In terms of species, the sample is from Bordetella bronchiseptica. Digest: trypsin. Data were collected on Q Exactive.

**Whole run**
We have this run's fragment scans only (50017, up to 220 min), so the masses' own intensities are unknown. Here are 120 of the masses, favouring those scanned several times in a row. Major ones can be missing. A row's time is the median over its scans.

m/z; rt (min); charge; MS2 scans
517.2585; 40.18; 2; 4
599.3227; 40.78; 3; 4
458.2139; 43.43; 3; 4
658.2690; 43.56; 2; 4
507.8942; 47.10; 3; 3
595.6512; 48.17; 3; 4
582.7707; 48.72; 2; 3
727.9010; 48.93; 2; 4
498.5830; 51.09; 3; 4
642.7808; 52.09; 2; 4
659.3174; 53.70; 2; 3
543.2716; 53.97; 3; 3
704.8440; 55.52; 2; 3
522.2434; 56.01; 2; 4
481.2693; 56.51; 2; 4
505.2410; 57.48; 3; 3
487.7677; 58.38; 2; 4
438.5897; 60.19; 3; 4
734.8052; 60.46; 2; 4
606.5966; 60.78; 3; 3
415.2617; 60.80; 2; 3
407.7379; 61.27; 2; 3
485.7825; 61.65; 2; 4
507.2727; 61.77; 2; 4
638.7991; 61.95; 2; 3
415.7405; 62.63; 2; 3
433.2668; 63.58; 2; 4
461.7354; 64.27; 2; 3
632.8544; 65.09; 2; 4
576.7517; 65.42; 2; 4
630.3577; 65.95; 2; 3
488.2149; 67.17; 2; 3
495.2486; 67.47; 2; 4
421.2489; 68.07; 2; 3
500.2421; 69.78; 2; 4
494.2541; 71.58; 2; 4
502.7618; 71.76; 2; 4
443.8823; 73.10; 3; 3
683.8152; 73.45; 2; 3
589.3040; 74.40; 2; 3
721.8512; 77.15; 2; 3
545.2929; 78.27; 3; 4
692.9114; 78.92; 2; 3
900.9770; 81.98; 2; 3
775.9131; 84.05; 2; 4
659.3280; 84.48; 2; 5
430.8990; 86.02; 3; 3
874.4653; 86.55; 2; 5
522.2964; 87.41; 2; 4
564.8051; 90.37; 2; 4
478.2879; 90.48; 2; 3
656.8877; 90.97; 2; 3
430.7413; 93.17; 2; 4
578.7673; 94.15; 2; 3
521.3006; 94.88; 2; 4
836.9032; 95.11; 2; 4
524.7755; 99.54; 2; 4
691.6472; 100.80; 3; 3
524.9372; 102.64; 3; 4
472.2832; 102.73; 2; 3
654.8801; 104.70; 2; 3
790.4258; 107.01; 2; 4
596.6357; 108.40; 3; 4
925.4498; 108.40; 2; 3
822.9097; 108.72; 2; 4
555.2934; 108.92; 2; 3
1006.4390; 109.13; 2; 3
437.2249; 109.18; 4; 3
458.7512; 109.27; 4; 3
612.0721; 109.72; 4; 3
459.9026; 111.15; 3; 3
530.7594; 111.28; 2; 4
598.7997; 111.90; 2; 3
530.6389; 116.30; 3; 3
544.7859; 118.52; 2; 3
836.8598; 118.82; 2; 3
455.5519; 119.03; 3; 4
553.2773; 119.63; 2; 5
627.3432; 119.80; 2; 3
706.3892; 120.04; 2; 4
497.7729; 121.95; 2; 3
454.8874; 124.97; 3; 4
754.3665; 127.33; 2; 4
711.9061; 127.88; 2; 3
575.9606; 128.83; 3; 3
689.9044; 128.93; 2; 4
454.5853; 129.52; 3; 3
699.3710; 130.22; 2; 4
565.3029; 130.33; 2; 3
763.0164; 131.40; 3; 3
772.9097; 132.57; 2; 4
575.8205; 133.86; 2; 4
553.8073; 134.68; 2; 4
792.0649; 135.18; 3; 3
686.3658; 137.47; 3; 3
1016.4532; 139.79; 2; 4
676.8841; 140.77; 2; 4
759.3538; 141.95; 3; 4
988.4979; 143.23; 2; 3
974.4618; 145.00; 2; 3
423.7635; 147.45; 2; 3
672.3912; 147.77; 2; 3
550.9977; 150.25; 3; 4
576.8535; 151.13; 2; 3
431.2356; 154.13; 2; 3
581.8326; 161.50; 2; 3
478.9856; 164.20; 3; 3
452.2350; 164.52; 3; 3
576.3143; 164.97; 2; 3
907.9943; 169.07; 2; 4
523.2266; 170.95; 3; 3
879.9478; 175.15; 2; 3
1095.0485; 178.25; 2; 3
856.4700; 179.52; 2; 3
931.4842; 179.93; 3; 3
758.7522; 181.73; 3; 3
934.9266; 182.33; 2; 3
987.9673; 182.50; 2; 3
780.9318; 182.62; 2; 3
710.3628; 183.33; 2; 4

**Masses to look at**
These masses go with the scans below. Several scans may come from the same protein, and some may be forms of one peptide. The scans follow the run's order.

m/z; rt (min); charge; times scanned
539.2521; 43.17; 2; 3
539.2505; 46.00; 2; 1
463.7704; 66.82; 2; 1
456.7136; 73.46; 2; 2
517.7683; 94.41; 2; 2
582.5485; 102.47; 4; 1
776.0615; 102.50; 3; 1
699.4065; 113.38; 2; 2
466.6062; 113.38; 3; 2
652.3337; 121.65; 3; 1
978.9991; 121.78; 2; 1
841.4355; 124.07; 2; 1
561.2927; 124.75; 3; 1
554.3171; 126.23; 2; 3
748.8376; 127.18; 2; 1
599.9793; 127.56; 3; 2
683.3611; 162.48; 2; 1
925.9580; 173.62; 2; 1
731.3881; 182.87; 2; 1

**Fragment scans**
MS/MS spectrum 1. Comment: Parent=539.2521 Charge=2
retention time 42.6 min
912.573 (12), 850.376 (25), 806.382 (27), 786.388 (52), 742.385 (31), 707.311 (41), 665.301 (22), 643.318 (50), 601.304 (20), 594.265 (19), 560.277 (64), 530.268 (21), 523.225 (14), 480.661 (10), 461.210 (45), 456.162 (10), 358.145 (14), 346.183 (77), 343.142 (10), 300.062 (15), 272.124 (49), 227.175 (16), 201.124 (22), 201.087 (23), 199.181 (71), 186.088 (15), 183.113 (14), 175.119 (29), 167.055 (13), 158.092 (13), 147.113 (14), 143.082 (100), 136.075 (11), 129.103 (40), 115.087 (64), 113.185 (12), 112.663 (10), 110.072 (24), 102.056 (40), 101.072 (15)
Top candidate: AAEVM[Oxidation]VDGNR
Confidence: 99%
Marked peaks:
143.082: b2
346.183: y3
560.277: y5
115.087: a2
643.318: y6-CH4SO
272.124: b3
461.210: y4
707.311: y6
102.056: immonium E
742.385: y7-CH4SO
175.119: y1
806.382: y7
201.087: int(AE)
158.092: y1-NH3

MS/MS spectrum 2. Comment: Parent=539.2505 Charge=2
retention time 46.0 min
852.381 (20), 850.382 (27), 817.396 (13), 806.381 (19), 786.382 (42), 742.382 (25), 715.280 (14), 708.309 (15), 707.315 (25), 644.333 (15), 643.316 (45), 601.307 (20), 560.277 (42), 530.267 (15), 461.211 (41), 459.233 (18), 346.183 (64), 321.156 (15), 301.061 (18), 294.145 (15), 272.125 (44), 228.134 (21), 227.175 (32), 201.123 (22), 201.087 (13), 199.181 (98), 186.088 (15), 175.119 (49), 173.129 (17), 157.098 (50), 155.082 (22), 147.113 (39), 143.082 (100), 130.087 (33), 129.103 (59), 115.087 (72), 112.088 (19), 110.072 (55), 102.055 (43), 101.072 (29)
Same precursor as scan 1, but 3 min later. Recurring here: scan 1's b2, b3, y1, y3, y4, y5, y6 and y7.
Top candidate: AAEVM[Oxidation]VDGNR
Confidence: 99%
Marked peaks:
143.082: b2
115.087: a2
346.183: y3
175.119: y1
643.316: y6-CH4SO
272.125: b3
102.055: immonium E
560.277: y5
461.211: y4
742.382: y7-CH4SO
707.315: y6
112.088: immonium R-NH3
806.381: y7

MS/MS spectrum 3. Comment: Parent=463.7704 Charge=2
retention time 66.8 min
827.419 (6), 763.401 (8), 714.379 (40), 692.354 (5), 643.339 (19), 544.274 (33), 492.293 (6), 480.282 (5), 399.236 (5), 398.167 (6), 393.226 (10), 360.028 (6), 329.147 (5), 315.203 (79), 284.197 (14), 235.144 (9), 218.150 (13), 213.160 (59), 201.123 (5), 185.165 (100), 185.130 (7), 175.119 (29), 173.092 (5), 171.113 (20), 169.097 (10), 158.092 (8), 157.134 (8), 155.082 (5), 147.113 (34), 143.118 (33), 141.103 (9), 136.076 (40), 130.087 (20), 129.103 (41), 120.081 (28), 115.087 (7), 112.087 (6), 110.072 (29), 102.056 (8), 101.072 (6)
Top candidate: VLAVGGDPAK
Confidence: 99%
Marked peaks:
185.165: a2
315.203: y3
213.160: b2
129.103: y1-H2O
714.379: y8
147.113: y1
544.274: y6
143.118: int(AV-CO)
171.113: int(AV)
130.087: y1-NH3
643.339: y7
284.197: b3
218.150: y2
169.097: int(PA)
141.103: int(PA-CO)
157.134: int(LA-CO)
185.130: int(LA)
201.123: y2-NH3
329.147: int(VGGD)

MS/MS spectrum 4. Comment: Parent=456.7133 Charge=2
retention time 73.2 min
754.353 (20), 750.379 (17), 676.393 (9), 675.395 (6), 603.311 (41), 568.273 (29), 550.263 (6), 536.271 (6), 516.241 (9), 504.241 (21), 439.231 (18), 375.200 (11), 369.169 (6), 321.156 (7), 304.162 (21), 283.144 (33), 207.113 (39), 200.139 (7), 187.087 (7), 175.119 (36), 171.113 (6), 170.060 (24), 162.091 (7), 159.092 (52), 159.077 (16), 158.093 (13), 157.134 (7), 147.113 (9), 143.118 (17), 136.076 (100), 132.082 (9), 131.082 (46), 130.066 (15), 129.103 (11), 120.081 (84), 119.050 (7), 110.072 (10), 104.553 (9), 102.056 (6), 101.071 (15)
Top candidate: SAWETYR
Confidence: 99%
Marked peaks:
136.076: immonium Y
159.092: immonium W
131.082: a2
175.119: y1
568.273: y4
754.353: y5
439.231: y3
159.077: b2
158.093: y1-NH3
321.156: y2-NH3
102.056: immonium E
550.263: y4-H2O
369.169: y5-NH3++
Further peaks fit a co-eluting peptide: YFVEAER, charge 2, m/z 457.22; its peaks: y2 304.162, y3 375.200, y4 504.241, y5 603.311, y6 750.379

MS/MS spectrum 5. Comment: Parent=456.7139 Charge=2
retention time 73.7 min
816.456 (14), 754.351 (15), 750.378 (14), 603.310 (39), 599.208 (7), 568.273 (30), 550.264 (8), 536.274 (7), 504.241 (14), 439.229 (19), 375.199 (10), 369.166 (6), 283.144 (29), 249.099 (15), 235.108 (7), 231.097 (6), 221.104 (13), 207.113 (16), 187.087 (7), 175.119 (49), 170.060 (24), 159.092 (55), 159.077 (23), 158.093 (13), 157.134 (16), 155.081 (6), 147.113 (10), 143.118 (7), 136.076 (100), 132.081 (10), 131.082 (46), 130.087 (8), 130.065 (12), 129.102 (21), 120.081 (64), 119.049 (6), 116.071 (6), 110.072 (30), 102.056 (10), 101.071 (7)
Same precursor as scan 4. Shared peaks include scan 4's b2, y1, y3, y4 and y5.
Top candidate: SAWETYR
Confidence: 98%
Marked peaks:
136.076: immonium Y
159.092: immonium W
175.119: y1
131.082: a2
568.273: y4
159.077: b2
439.229: y3
754.351: y5
158.093: y1-NH3
102.056: immonium E
550.264: y4-H2O
231.097: int(ET)
369.166: y5-NH3++
Further peaks fit a co-eluting peptide: YFVEAER, charge 2, m/z 457.23; its peaks: y3 375.199, y4 504.241, y5 603.310, y6 750.378

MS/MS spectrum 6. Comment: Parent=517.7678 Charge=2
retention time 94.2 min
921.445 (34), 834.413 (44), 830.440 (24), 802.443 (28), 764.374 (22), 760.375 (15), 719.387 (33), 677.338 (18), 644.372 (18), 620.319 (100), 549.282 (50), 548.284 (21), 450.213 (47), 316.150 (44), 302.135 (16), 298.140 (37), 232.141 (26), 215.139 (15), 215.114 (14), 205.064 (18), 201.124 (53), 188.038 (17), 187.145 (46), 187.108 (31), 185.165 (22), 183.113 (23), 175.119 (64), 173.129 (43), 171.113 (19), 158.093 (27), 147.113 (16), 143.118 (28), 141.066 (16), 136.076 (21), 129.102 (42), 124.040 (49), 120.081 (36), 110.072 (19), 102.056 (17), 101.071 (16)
Top candidate: LSDVAVSMGR
Confidence: 99%
Marked peaks:
620.319: y6
175.119: y1
201.124: b2
549.282: y5
450.213: y4
834.413: y8
316.150: b3
173.129: a2
298.140: b3-H2O
921.445: y9
719.387: y7
187.108: int(VS)
143.118: int(VA-CO)
158.093: y1-NH3
232.141: y2
183.113: b2-H2O
171.113: int(VA)
302.135: int(SDV)
215.114: y2-NH3

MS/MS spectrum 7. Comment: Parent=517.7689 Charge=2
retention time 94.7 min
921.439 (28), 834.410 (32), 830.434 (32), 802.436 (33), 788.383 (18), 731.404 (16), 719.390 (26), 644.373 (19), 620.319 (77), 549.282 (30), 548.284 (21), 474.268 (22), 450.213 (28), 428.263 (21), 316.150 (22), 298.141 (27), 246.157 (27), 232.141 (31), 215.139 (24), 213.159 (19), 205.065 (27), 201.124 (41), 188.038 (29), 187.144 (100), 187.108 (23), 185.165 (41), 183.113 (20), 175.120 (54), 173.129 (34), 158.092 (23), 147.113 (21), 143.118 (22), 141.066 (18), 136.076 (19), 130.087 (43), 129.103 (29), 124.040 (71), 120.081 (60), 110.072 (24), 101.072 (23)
The same precursor as scan 6. Shared peaks include scan 6's y1, y2, y4, y5, y6, y7, y8 and y9.
Top candidate: LSDVAVSMGR
Confidence: 99%
Marked peaks:
620.319: y6
175.120: y1
201.124: b2
173.129: a2
834.410: y8
232.141: y2
549.282: y5
921.439: y9
450.213: y4
298.141: b3-H2O
719.390: y7
158.092: y1-NH3
316.150: b3
183.113: b2-H2O

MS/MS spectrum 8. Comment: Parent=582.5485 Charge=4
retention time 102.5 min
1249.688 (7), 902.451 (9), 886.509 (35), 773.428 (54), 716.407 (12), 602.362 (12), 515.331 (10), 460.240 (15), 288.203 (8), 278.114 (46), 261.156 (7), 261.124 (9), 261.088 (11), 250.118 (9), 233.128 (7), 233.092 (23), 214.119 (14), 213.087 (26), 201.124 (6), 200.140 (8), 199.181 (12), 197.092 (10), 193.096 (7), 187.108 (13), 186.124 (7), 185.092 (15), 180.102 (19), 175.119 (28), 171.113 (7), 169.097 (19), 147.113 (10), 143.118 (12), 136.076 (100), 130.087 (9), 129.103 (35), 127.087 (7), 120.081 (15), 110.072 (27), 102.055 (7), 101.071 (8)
Top candidate: VNPDVDAQTHPYISTGLKENK at M+1
Confidence: 60%
Marked peaks:
136.076: immonium Y
129.103: y1-H2O
110.072: immonium H
214.119: b2
197.092: b2-NH3
147.113: y1
130.087: y1-NH3
101.071: immonium Q
102.055: immonium E
186.124: a2
1249.688: y11
261.156: y2

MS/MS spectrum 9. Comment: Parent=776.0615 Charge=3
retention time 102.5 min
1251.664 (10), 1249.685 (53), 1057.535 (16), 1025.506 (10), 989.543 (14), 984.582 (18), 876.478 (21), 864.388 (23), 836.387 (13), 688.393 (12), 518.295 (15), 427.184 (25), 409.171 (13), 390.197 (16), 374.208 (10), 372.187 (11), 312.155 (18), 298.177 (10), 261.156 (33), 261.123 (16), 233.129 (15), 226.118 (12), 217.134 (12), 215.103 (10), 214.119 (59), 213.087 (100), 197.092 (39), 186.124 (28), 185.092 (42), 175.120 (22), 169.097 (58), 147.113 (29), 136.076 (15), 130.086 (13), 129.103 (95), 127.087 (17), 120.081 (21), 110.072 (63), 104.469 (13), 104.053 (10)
Top candidate: VNPDVDAQTHPYISTGLKENK
Confidence: 90%
Marked peaks:
213.087: int(PD)
129.103: y1-H2O
110.072: immonium H
214.119: b2
1249.685: y11
185.092: int(PD-CO)
197.092: b2-NH3
261.156: y2
147.113: y1
186.124: a2
427.184: int(PDVD)
876.478: y8
312.155: int(PDV)
390.197: y3
261.123: int(PY)
233.129: int(PY-CO)
518.295: y4
136.076: immonium Y
989.543: y9
409.171: b4-NH3
130.086: y1-NH3
688.393: y6
372.187: y3-H2O
215.103: int(DV)
374.208: int(PYI)

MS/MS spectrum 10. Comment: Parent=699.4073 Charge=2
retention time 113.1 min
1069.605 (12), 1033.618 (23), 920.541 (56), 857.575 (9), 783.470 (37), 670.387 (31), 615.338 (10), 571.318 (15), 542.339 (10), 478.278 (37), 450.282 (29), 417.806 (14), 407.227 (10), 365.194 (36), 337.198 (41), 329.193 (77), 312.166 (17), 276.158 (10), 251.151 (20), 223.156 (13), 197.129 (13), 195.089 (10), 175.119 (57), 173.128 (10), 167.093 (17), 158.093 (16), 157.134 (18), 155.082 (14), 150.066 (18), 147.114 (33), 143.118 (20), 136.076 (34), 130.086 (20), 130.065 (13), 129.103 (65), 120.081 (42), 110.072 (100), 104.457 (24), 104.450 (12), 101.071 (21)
Top candidate: GLGHLHIVLEPGR
Confidence: 99%
Marked peaks:
110.072: immonium H
329.193: y3
175.119: y1
920.541: y8
337.198: a4
783.470: y7
478.278: b5
365.194: b4
670.387: y6
450.282: a5
1033.618: y9
251.151: int(HL)
143.118: a2
167.093: int(GH-CO)
312.166: y3-NH3
158.093: y1-NH3
571.318: y5
155.082: int(PG)
223.156: int(HL-CO)
1069.605: b10
615.338: b6
195.089: int(GH)

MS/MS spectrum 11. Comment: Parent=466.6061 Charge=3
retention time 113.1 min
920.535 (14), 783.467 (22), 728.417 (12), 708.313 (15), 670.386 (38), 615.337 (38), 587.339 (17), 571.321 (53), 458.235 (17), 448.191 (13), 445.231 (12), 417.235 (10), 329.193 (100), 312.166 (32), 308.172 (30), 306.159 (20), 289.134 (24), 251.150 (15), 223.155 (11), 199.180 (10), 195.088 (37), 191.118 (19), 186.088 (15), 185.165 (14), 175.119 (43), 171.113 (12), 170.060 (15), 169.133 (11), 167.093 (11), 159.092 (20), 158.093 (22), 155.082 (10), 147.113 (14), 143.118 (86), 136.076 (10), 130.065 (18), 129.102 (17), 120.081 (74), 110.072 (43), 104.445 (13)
The same neutral mass as scan 10, at another charge and at about the same time. Shared peaks include scan 10's b6, y1, y3, y5, y6, y7 and y8.
Top candidate: GLGHLHIVLEPGR
Confidence: 99%
Marked peaks:
329.193: y3
143.118: a2
571.321: y5
175.119: y1
110.072: immonium H
615.337: b6
670.386: y6
195.088: int(GH)
312.166: y3-NH3
308.172: b6++
783.467: y7
158.093: y1-NH3
587.339: a6
458.235: y4
251.150: int(HL)
920.535: y8
728.417: b7
445.231: int(GHLH)
171.113: b2
167.093: int(GH-CO)
223.155: int(HL-CO)
155.082: int(PG)

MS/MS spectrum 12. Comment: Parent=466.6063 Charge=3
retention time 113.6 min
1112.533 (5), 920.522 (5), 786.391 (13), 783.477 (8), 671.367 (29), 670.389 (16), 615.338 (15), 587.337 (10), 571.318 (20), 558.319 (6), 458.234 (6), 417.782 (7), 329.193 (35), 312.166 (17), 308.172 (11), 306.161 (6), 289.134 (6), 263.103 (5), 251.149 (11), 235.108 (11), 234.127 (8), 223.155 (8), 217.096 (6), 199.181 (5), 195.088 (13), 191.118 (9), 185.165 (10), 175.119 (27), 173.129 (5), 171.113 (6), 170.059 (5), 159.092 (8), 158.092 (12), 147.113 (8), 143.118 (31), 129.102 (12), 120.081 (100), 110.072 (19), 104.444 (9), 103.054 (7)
The same precursor as scan 11. The peaks in common include scan 11's b6++, y1, y3, y4, y5, y6, y7 and y8.
Top candidate: GLGHLHIVLEPGR
Confidence: 99%
Marked peaks:
329.193: y3
143.118: a2
175.119: y1
571.318: y5
110.072: immonium H
312.166: y3-NH3
670.389: y6
615.338: b6
195.088: int(GH)
158.092: y1-NH3
308.172: b6++
251.149: int(HL)
587.337: a6
783.477: y7
223.155: int(HL-CO)
171.113: b2
458.234: y4
920.522: y8

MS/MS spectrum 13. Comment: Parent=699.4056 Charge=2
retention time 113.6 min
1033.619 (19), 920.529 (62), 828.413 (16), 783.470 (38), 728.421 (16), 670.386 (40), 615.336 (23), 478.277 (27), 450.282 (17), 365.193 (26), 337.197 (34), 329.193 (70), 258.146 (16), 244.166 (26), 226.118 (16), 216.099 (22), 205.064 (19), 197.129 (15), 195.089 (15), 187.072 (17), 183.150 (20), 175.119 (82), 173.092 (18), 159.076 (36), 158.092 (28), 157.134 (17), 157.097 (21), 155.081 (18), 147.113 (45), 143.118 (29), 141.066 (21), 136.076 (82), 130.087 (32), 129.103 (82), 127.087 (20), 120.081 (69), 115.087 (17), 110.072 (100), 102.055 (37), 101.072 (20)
The same neutral mass as scan 11, at another charge. Shared peaks include that scan's b6, b7, y1, y3, y6, y7 and y8.
Top candidate: GLGHLHIVLEPGR
Confidence: 99%
Marked peaks:
110.072: immonium H
175.119: y1
329.193: y3
920.529: y8
670.386: y6
783.470: y7
102.055: immonium E
337.197: a4
143.118: a2
158.092: y1-NH3
478.277: b5
365.193: b4
615.336: b6
127.087: int(PG-CO)
1033.619: y9
155.081: int(PG)
450.282: a5
728.421: b7
195.089: int(GH)

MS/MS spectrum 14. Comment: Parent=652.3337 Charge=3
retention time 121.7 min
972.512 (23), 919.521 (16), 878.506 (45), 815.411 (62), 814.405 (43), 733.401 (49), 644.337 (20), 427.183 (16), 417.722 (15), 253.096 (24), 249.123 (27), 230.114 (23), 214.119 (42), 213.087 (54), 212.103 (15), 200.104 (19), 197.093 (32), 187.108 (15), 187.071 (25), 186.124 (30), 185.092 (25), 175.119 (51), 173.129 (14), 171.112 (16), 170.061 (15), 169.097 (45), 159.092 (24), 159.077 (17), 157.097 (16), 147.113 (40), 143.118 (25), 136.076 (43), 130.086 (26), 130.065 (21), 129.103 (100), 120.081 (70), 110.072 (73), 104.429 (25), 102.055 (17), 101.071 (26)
Relative to scan 9, the neutral mass is about 371.18 Da lighter. Shared peaks include scan 9's b2 and y1. Moved by the same mass: that scan's y11 to 878.506 (y8 here).
Top candidate: VNPDVDAQTHPYISTGLK
Confidence: 60%
Marked peaks:
129.103: y1-H2O
110.072: immonium H
878.506: y8
814.405: y15-NH3++
136.076: immonium Y
214.119: b2
147.113: y1
197.093: b2-NH3
186.124: a2
101.071: immonium Q
130.086: y1-NH3
427.183: int(PDVD)

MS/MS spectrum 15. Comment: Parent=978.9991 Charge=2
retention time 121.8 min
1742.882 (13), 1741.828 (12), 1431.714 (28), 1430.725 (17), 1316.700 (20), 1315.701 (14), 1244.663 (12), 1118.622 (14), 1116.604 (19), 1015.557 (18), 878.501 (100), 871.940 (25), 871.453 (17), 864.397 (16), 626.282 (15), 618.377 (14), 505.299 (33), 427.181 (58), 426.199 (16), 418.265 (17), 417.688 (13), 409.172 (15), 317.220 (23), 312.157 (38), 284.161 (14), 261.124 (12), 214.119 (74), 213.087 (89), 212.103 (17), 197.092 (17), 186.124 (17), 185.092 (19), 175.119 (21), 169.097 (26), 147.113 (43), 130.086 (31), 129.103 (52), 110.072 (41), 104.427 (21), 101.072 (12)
Top candidate: VNPDVDAQTHPYISTGLK at M+2
Confidence: 99%
Marked peaks:
878.501: y8
213.087: int(PD)
214.119: b2
427.181: int(PDVD)
129.103: y1-H2O
147.113: y1
110.072: immonium H
312.157: int(PDV)
505.299: y5
130.086: y1-NH3
317.220: y3
1316.700: y12 iso1
1116.604: y10
185.092: int(PD-CO)
1015.557: y9
212.103: int(NP)
1430.725: y13
197.092: b2-NH3
186.124: a2
418.265: y4
426.199: b4
409.172: b4-NH3
626.282: int(PDVDAQ)
1315.701: y12
618.377: y6
261.124: int(PY)
101.072: immonium Q
1244.663: y11

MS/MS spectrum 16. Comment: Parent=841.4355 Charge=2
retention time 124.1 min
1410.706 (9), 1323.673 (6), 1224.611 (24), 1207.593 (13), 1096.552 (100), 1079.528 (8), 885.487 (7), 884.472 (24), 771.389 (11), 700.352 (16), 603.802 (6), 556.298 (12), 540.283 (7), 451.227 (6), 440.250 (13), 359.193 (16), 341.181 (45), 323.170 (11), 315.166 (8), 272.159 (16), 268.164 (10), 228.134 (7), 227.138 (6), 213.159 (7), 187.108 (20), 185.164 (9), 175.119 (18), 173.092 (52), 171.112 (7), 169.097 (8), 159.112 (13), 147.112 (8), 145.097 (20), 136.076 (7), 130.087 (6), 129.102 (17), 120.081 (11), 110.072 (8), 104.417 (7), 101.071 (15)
Top candidate: TAVSVQPDLAGSPHFR
Confidence: 99%
Marked peaks:
1096.552: y10
173.092: b2
341.181: b4-H2O
1224.611: y11
884.472: y8
187.108: int(VS)
145.097: a2
175.119: y1
272.159: b3
359.193: b4
700.352: y6
101.071: immonium Q
1207.593: y11-NH3
440.250: b5-H2O
159.112: int(VS-CO)
556.298: y4
771.389: y7
120.081: immonium F
1410.706: y13
110.072: immonium H
1079.528: y10-NH3
315.166: int(SVQ)
169.097: int(VS-H2O)
228.134: int(VQ)
171.112: int(AV)
1323.673: y12
603.802: y11-H2O++

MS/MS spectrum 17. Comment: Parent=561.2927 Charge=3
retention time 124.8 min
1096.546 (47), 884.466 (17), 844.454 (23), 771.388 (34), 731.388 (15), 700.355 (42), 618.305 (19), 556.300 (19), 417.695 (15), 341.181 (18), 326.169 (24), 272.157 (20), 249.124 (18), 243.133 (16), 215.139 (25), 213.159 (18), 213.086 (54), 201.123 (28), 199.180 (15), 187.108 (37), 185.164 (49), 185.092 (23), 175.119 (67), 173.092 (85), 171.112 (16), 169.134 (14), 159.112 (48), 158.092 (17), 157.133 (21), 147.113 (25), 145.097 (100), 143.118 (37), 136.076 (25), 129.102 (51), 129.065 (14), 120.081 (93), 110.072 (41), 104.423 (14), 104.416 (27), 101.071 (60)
Same neutral mass as scan 16, at another charge. The peaks in common include scan 16's b2, b3, y1, y4, y6, y7, y8 and y10.
Top candidate: TAVSVQPDLAGSPHFR
Confidence: 99%
Marked peaks:
145.097: a2
120.081: immonium F
173.092: b2
175.119: y1
101.071: immonium Q
213.086: int(PD)
159.112: int(VS-CO)
1096.546: y10
700.355: y6
110.072: immonium H
143.118: int(AV-CO)
187.108: int(VS)
771.388: y7
326.169: int(PDL)
185.092: int(SP)
272.157: b3
556.300: y4
341.181: b4-H2O
884.466: y8
158.092: y1-NH3
171.112: int(AV)
129.065: int(AG)

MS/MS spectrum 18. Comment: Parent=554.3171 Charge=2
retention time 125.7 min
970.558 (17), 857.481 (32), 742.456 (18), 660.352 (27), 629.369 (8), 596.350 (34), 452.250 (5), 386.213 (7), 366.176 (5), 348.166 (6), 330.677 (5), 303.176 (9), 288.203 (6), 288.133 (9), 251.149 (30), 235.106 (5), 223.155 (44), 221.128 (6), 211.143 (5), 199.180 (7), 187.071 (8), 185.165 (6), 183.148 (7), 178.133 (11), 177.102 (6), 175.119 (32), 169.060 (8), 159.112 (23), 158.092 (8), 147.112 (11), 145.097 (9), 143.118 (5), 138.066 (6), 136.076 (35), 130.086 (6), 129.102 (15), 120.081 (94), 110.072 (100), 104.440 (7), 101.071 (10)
Top candidate: HLDLGGGLGIR
Confidence: 99%
Marked peaks:
110.072: immonium H
223.155: a2
857.481: y9
175.119: y1
251.149: b2
742.456: y8
970.558: y10
158.092: y1-NH3
629.369: y7
288.203: y2
348.166: b3-H2O
366.176: b3

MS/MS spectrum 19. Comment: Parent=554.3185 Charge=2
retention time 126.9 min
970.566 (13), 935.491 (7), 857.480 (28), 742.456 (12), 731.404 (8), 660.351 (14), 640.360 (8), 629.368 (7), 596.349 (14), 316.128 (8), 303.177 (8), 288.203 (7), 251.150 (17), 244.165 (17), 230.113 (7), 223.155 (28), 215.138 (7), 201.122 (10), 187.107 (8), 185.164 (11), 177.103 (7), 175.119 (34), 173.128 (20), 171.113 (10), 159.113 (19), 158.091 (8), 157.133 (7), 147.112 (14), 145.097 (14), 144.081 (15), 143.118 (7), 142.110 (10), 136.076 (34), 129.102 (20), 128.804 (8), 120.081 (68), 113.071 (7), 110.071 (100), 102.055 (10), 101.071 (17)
The same precursor as scan 18. The peaks in common include that scan's b2, y1, y2, y7, y8, y9 and y10.
Top candidate: HLDLGGGLGIR
Confidence: 99%
Marked peaks:
110.071: immonium H
175.119: y1
223.155: a2
857.480: y9
251.150: b2
970.566: y10
742.456: y8
158.091: y1-NH3
288.203: y2
629.368: y7

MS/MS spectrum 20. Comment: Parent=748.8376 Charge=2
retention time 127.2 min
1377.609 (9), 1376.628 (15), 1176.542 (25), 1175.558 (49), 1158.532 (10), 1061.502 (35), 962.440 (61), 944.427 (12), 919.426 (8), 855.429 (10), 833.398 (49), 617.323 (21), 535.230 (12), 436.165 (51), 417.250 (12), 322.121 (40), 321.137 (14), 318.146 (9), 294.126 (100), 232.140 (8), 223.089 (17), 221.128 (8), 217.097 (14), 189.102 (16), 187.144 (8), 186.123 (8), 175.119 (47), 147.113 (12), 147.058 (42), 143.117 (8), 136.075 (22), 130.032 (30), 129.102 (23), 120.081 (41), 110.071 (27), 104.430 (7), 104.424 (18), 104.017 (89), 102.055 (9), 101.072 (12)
Top candidate: C[Propionamide]FNVESEAELER
Confidence: 70%
Marked peaks:
294.126: a2
962.440: y8
436.165: b3
833.398: y7
1175.558: y10
175.119: y1
147.058: a1
120.081: immonium F
322.121: b2
1061.502: y9
617.323: y5
944.427: y8-H2O
535.230: b4
1158.532: y10-NH3
102.055: immonium E

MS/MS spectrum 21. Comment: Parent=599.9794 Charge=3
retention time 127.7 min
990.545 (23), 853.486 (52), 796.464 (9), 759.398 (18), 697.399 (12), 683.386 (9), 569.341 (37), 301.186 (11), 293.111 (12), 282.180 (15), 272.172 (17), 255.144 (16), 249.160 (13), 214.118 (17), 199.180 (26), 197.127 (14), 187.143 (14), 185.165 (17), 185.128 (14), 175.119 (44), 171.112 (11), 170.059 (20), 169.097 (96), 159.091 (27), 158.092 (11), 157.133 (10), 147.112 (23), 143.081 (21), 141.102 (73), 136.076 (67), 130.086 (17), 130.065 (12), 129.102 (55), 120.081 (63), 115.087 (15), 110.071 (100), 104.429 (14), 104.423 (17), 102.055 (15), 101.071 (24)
Top candidate: PALYEAYHGVQPVTPR
Confidence: 99%
Marked peaks:
110.071: immonium H
169.097: b2
141.102: a2
136.076: immonium Y
853.486: y8
175.119: y1
569.341: y5
101.071: immonium Q
990.545: y9
272.172: y2
255.144: y2-NH3
102.055: immonium E
282.180: b3
185.128: int(AL)
197.127: int(PV)
293.111: int(YE)
697.399: y6
158.092: y1-NH3
157.133: int(AL-CO)
796.464: y7

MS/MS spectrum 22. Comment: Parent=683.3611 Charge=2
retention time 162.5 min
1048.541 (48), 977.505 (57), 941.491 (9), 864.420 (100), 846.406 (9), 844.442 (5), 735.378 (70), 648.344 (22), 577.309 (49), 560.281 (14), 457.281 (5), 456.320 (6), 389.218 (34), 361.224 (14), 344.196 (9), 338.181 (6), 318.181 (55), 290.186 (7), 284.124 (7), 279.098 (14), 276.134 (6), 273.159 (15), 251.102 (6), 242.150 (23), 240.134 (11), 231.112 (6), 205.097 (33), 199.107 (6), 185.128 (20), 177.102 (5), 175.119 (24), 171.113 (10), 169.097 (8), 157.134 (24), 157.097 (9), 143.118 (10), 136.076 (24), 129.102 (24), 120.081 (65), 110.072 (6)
Top candidate: FGIAIESAPAAYR
Confidence: 99%
Marked peaks:
864.420: y8
735.378: y7
120.081: immonium F
977.505: y9
318.181: b3
577.309: y5
1048.541: y10
389.218: b4
205.097: b2
136.076: immonium Y
175.119: y1
157.134: int(IA-CO)
242.150: int(GIA)
648.344: y6
185.128: int(IA)
560.281: y5-NH3
361.224: a4
240.134: int(APA)
143.118: int(GI-CO)
171.113: int(GI)
846.406: y8-H2O
169.097: int(AP)
290.186: a3
338.181: y2
177.102: a2

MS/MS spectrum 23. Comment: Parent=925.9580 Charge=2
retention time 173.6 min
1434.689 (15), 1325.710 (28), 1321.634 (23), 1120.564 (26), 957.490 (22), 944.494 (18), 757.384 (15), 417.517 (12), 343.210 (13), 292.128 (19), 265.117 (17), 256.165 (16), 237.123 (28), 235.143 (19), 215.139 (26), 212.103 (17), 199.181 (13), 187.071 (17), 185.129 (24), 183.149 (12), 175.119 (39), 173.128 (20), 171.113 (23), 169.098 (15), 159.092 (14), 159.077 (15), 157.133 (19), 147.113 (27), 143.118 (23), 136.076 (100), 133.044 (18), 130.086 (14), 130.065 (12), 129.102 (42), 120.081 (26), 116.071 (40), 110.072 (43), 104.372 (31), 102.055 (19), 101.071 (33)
Top candidate: QRETLESLYQGESTLP
Confidence: 90%
Marked peaks:
136.076: immonium Y
116.071: y1
101.071: a1
1120.564: b9
102.055: immonium E
757.384: b6
1434.689: b12

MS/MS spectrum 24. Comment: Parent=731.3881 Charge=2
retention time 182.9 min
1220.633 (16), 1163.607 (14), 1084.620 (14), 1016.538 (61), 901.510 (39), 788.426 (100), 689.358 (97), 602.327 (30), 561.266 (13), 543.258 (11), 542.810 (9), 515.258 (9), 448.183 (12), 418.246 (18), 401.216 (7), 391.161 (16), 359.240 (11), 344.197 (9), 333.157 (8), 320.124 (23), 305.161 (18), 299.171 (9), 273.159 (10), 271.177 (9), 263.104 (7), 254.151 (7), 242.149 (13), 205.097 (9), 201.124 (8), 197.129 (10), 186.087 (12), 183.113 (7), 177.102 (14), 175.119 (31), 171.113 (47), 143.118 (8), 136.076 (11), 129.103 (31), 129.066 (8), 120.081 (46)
Top candidate: LGAGFDIVSGGELAR
Confidence: 99%
Marked peaks:
788.426: y8
689.358: y7
1016.538: y10
171.113: b2
120.081: immonium F
901.510: y9
175.119: y1
602.327: y6
320.124: int(GFD)
391.161: int(AGFD)
1220.633: y12
177.102: int(GF-CO)
1163.607: y11
242.149: b3
561.266: b6
186.087: int(GAG)
543.258: b6-H2O
359.240: y3
205.097: int(GF)
271.177: a4
299.171: b4
333.157: int(GAGF)
129.066: int(GA)
143.118: a2
263.104: int(FD)

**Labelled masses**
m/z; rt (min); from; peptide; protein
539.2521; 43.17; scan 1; AAEVM[Oxidation]VDGNR; lysA
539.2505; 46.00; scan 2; AAEVM[Oxidation]VDGNR; lysA
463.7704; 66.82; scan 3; VLAVGGDPAK; lysA
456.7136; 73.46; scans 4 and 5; SAWETYR; lysA
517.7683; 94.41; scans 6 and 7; LSDVAVSMGR; lysA
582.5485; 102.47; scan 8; VNPDVDAQTHPYISTGLKENK at M+1 (uncertain); lysA, if the peptide is right
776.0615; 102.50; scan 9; VNPDVDAQTHPYISTGLKENK; lysA
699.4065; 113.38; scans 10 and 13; GLGHLHIVLEPGR; lysA
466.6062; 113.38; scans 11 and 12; GLGHLHIVLEPGR; lysA
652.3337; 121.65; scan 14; VNPDVDAQTHPYISTGLK (uncertain); lysA, if the peptide is right
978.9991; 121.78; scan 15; VNPDVDAQTHPYISTGLK at M+2; lysA
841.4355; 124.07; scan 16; TAVSVQPDLAGSPHFR; lysA
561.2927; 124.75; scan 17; TAVSVQPDLAGSPHFR; lysA
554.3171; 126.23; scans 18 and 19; HLDLGGGLGIR; lysA
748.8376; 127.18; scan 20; C[Propionamide]FNVESEAELER (uncertain); lysA, if the peptide is right
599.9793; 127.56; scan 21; PALYEAYHGVQPVTPR; lysA
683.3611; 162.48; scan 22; FGIAIESAPAAYR; lysA
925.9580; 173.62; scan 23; QRETLESLYQGESTLP; lysA
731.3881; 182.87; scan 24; LGAGFDIVSGGELAR; lysA

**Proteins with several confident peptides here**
- Scans 1, 2, 3, 4, 5, 6, 7, 9, 10, 11, 12, 13, 15, 16, 17, 18, 19, 21, 22, 23 and 24: 13 peptides of Diaminopimelate decarboxylase (lysA, A0ABR4RG61). These scans cover residues 2-17, 51-57, 86-110, 145-154, 162-195, 245-255, 279-291, 328-343, 399-408 and 414-429 of its 429 residues. Scans 8, 14 and 20 may belong here too.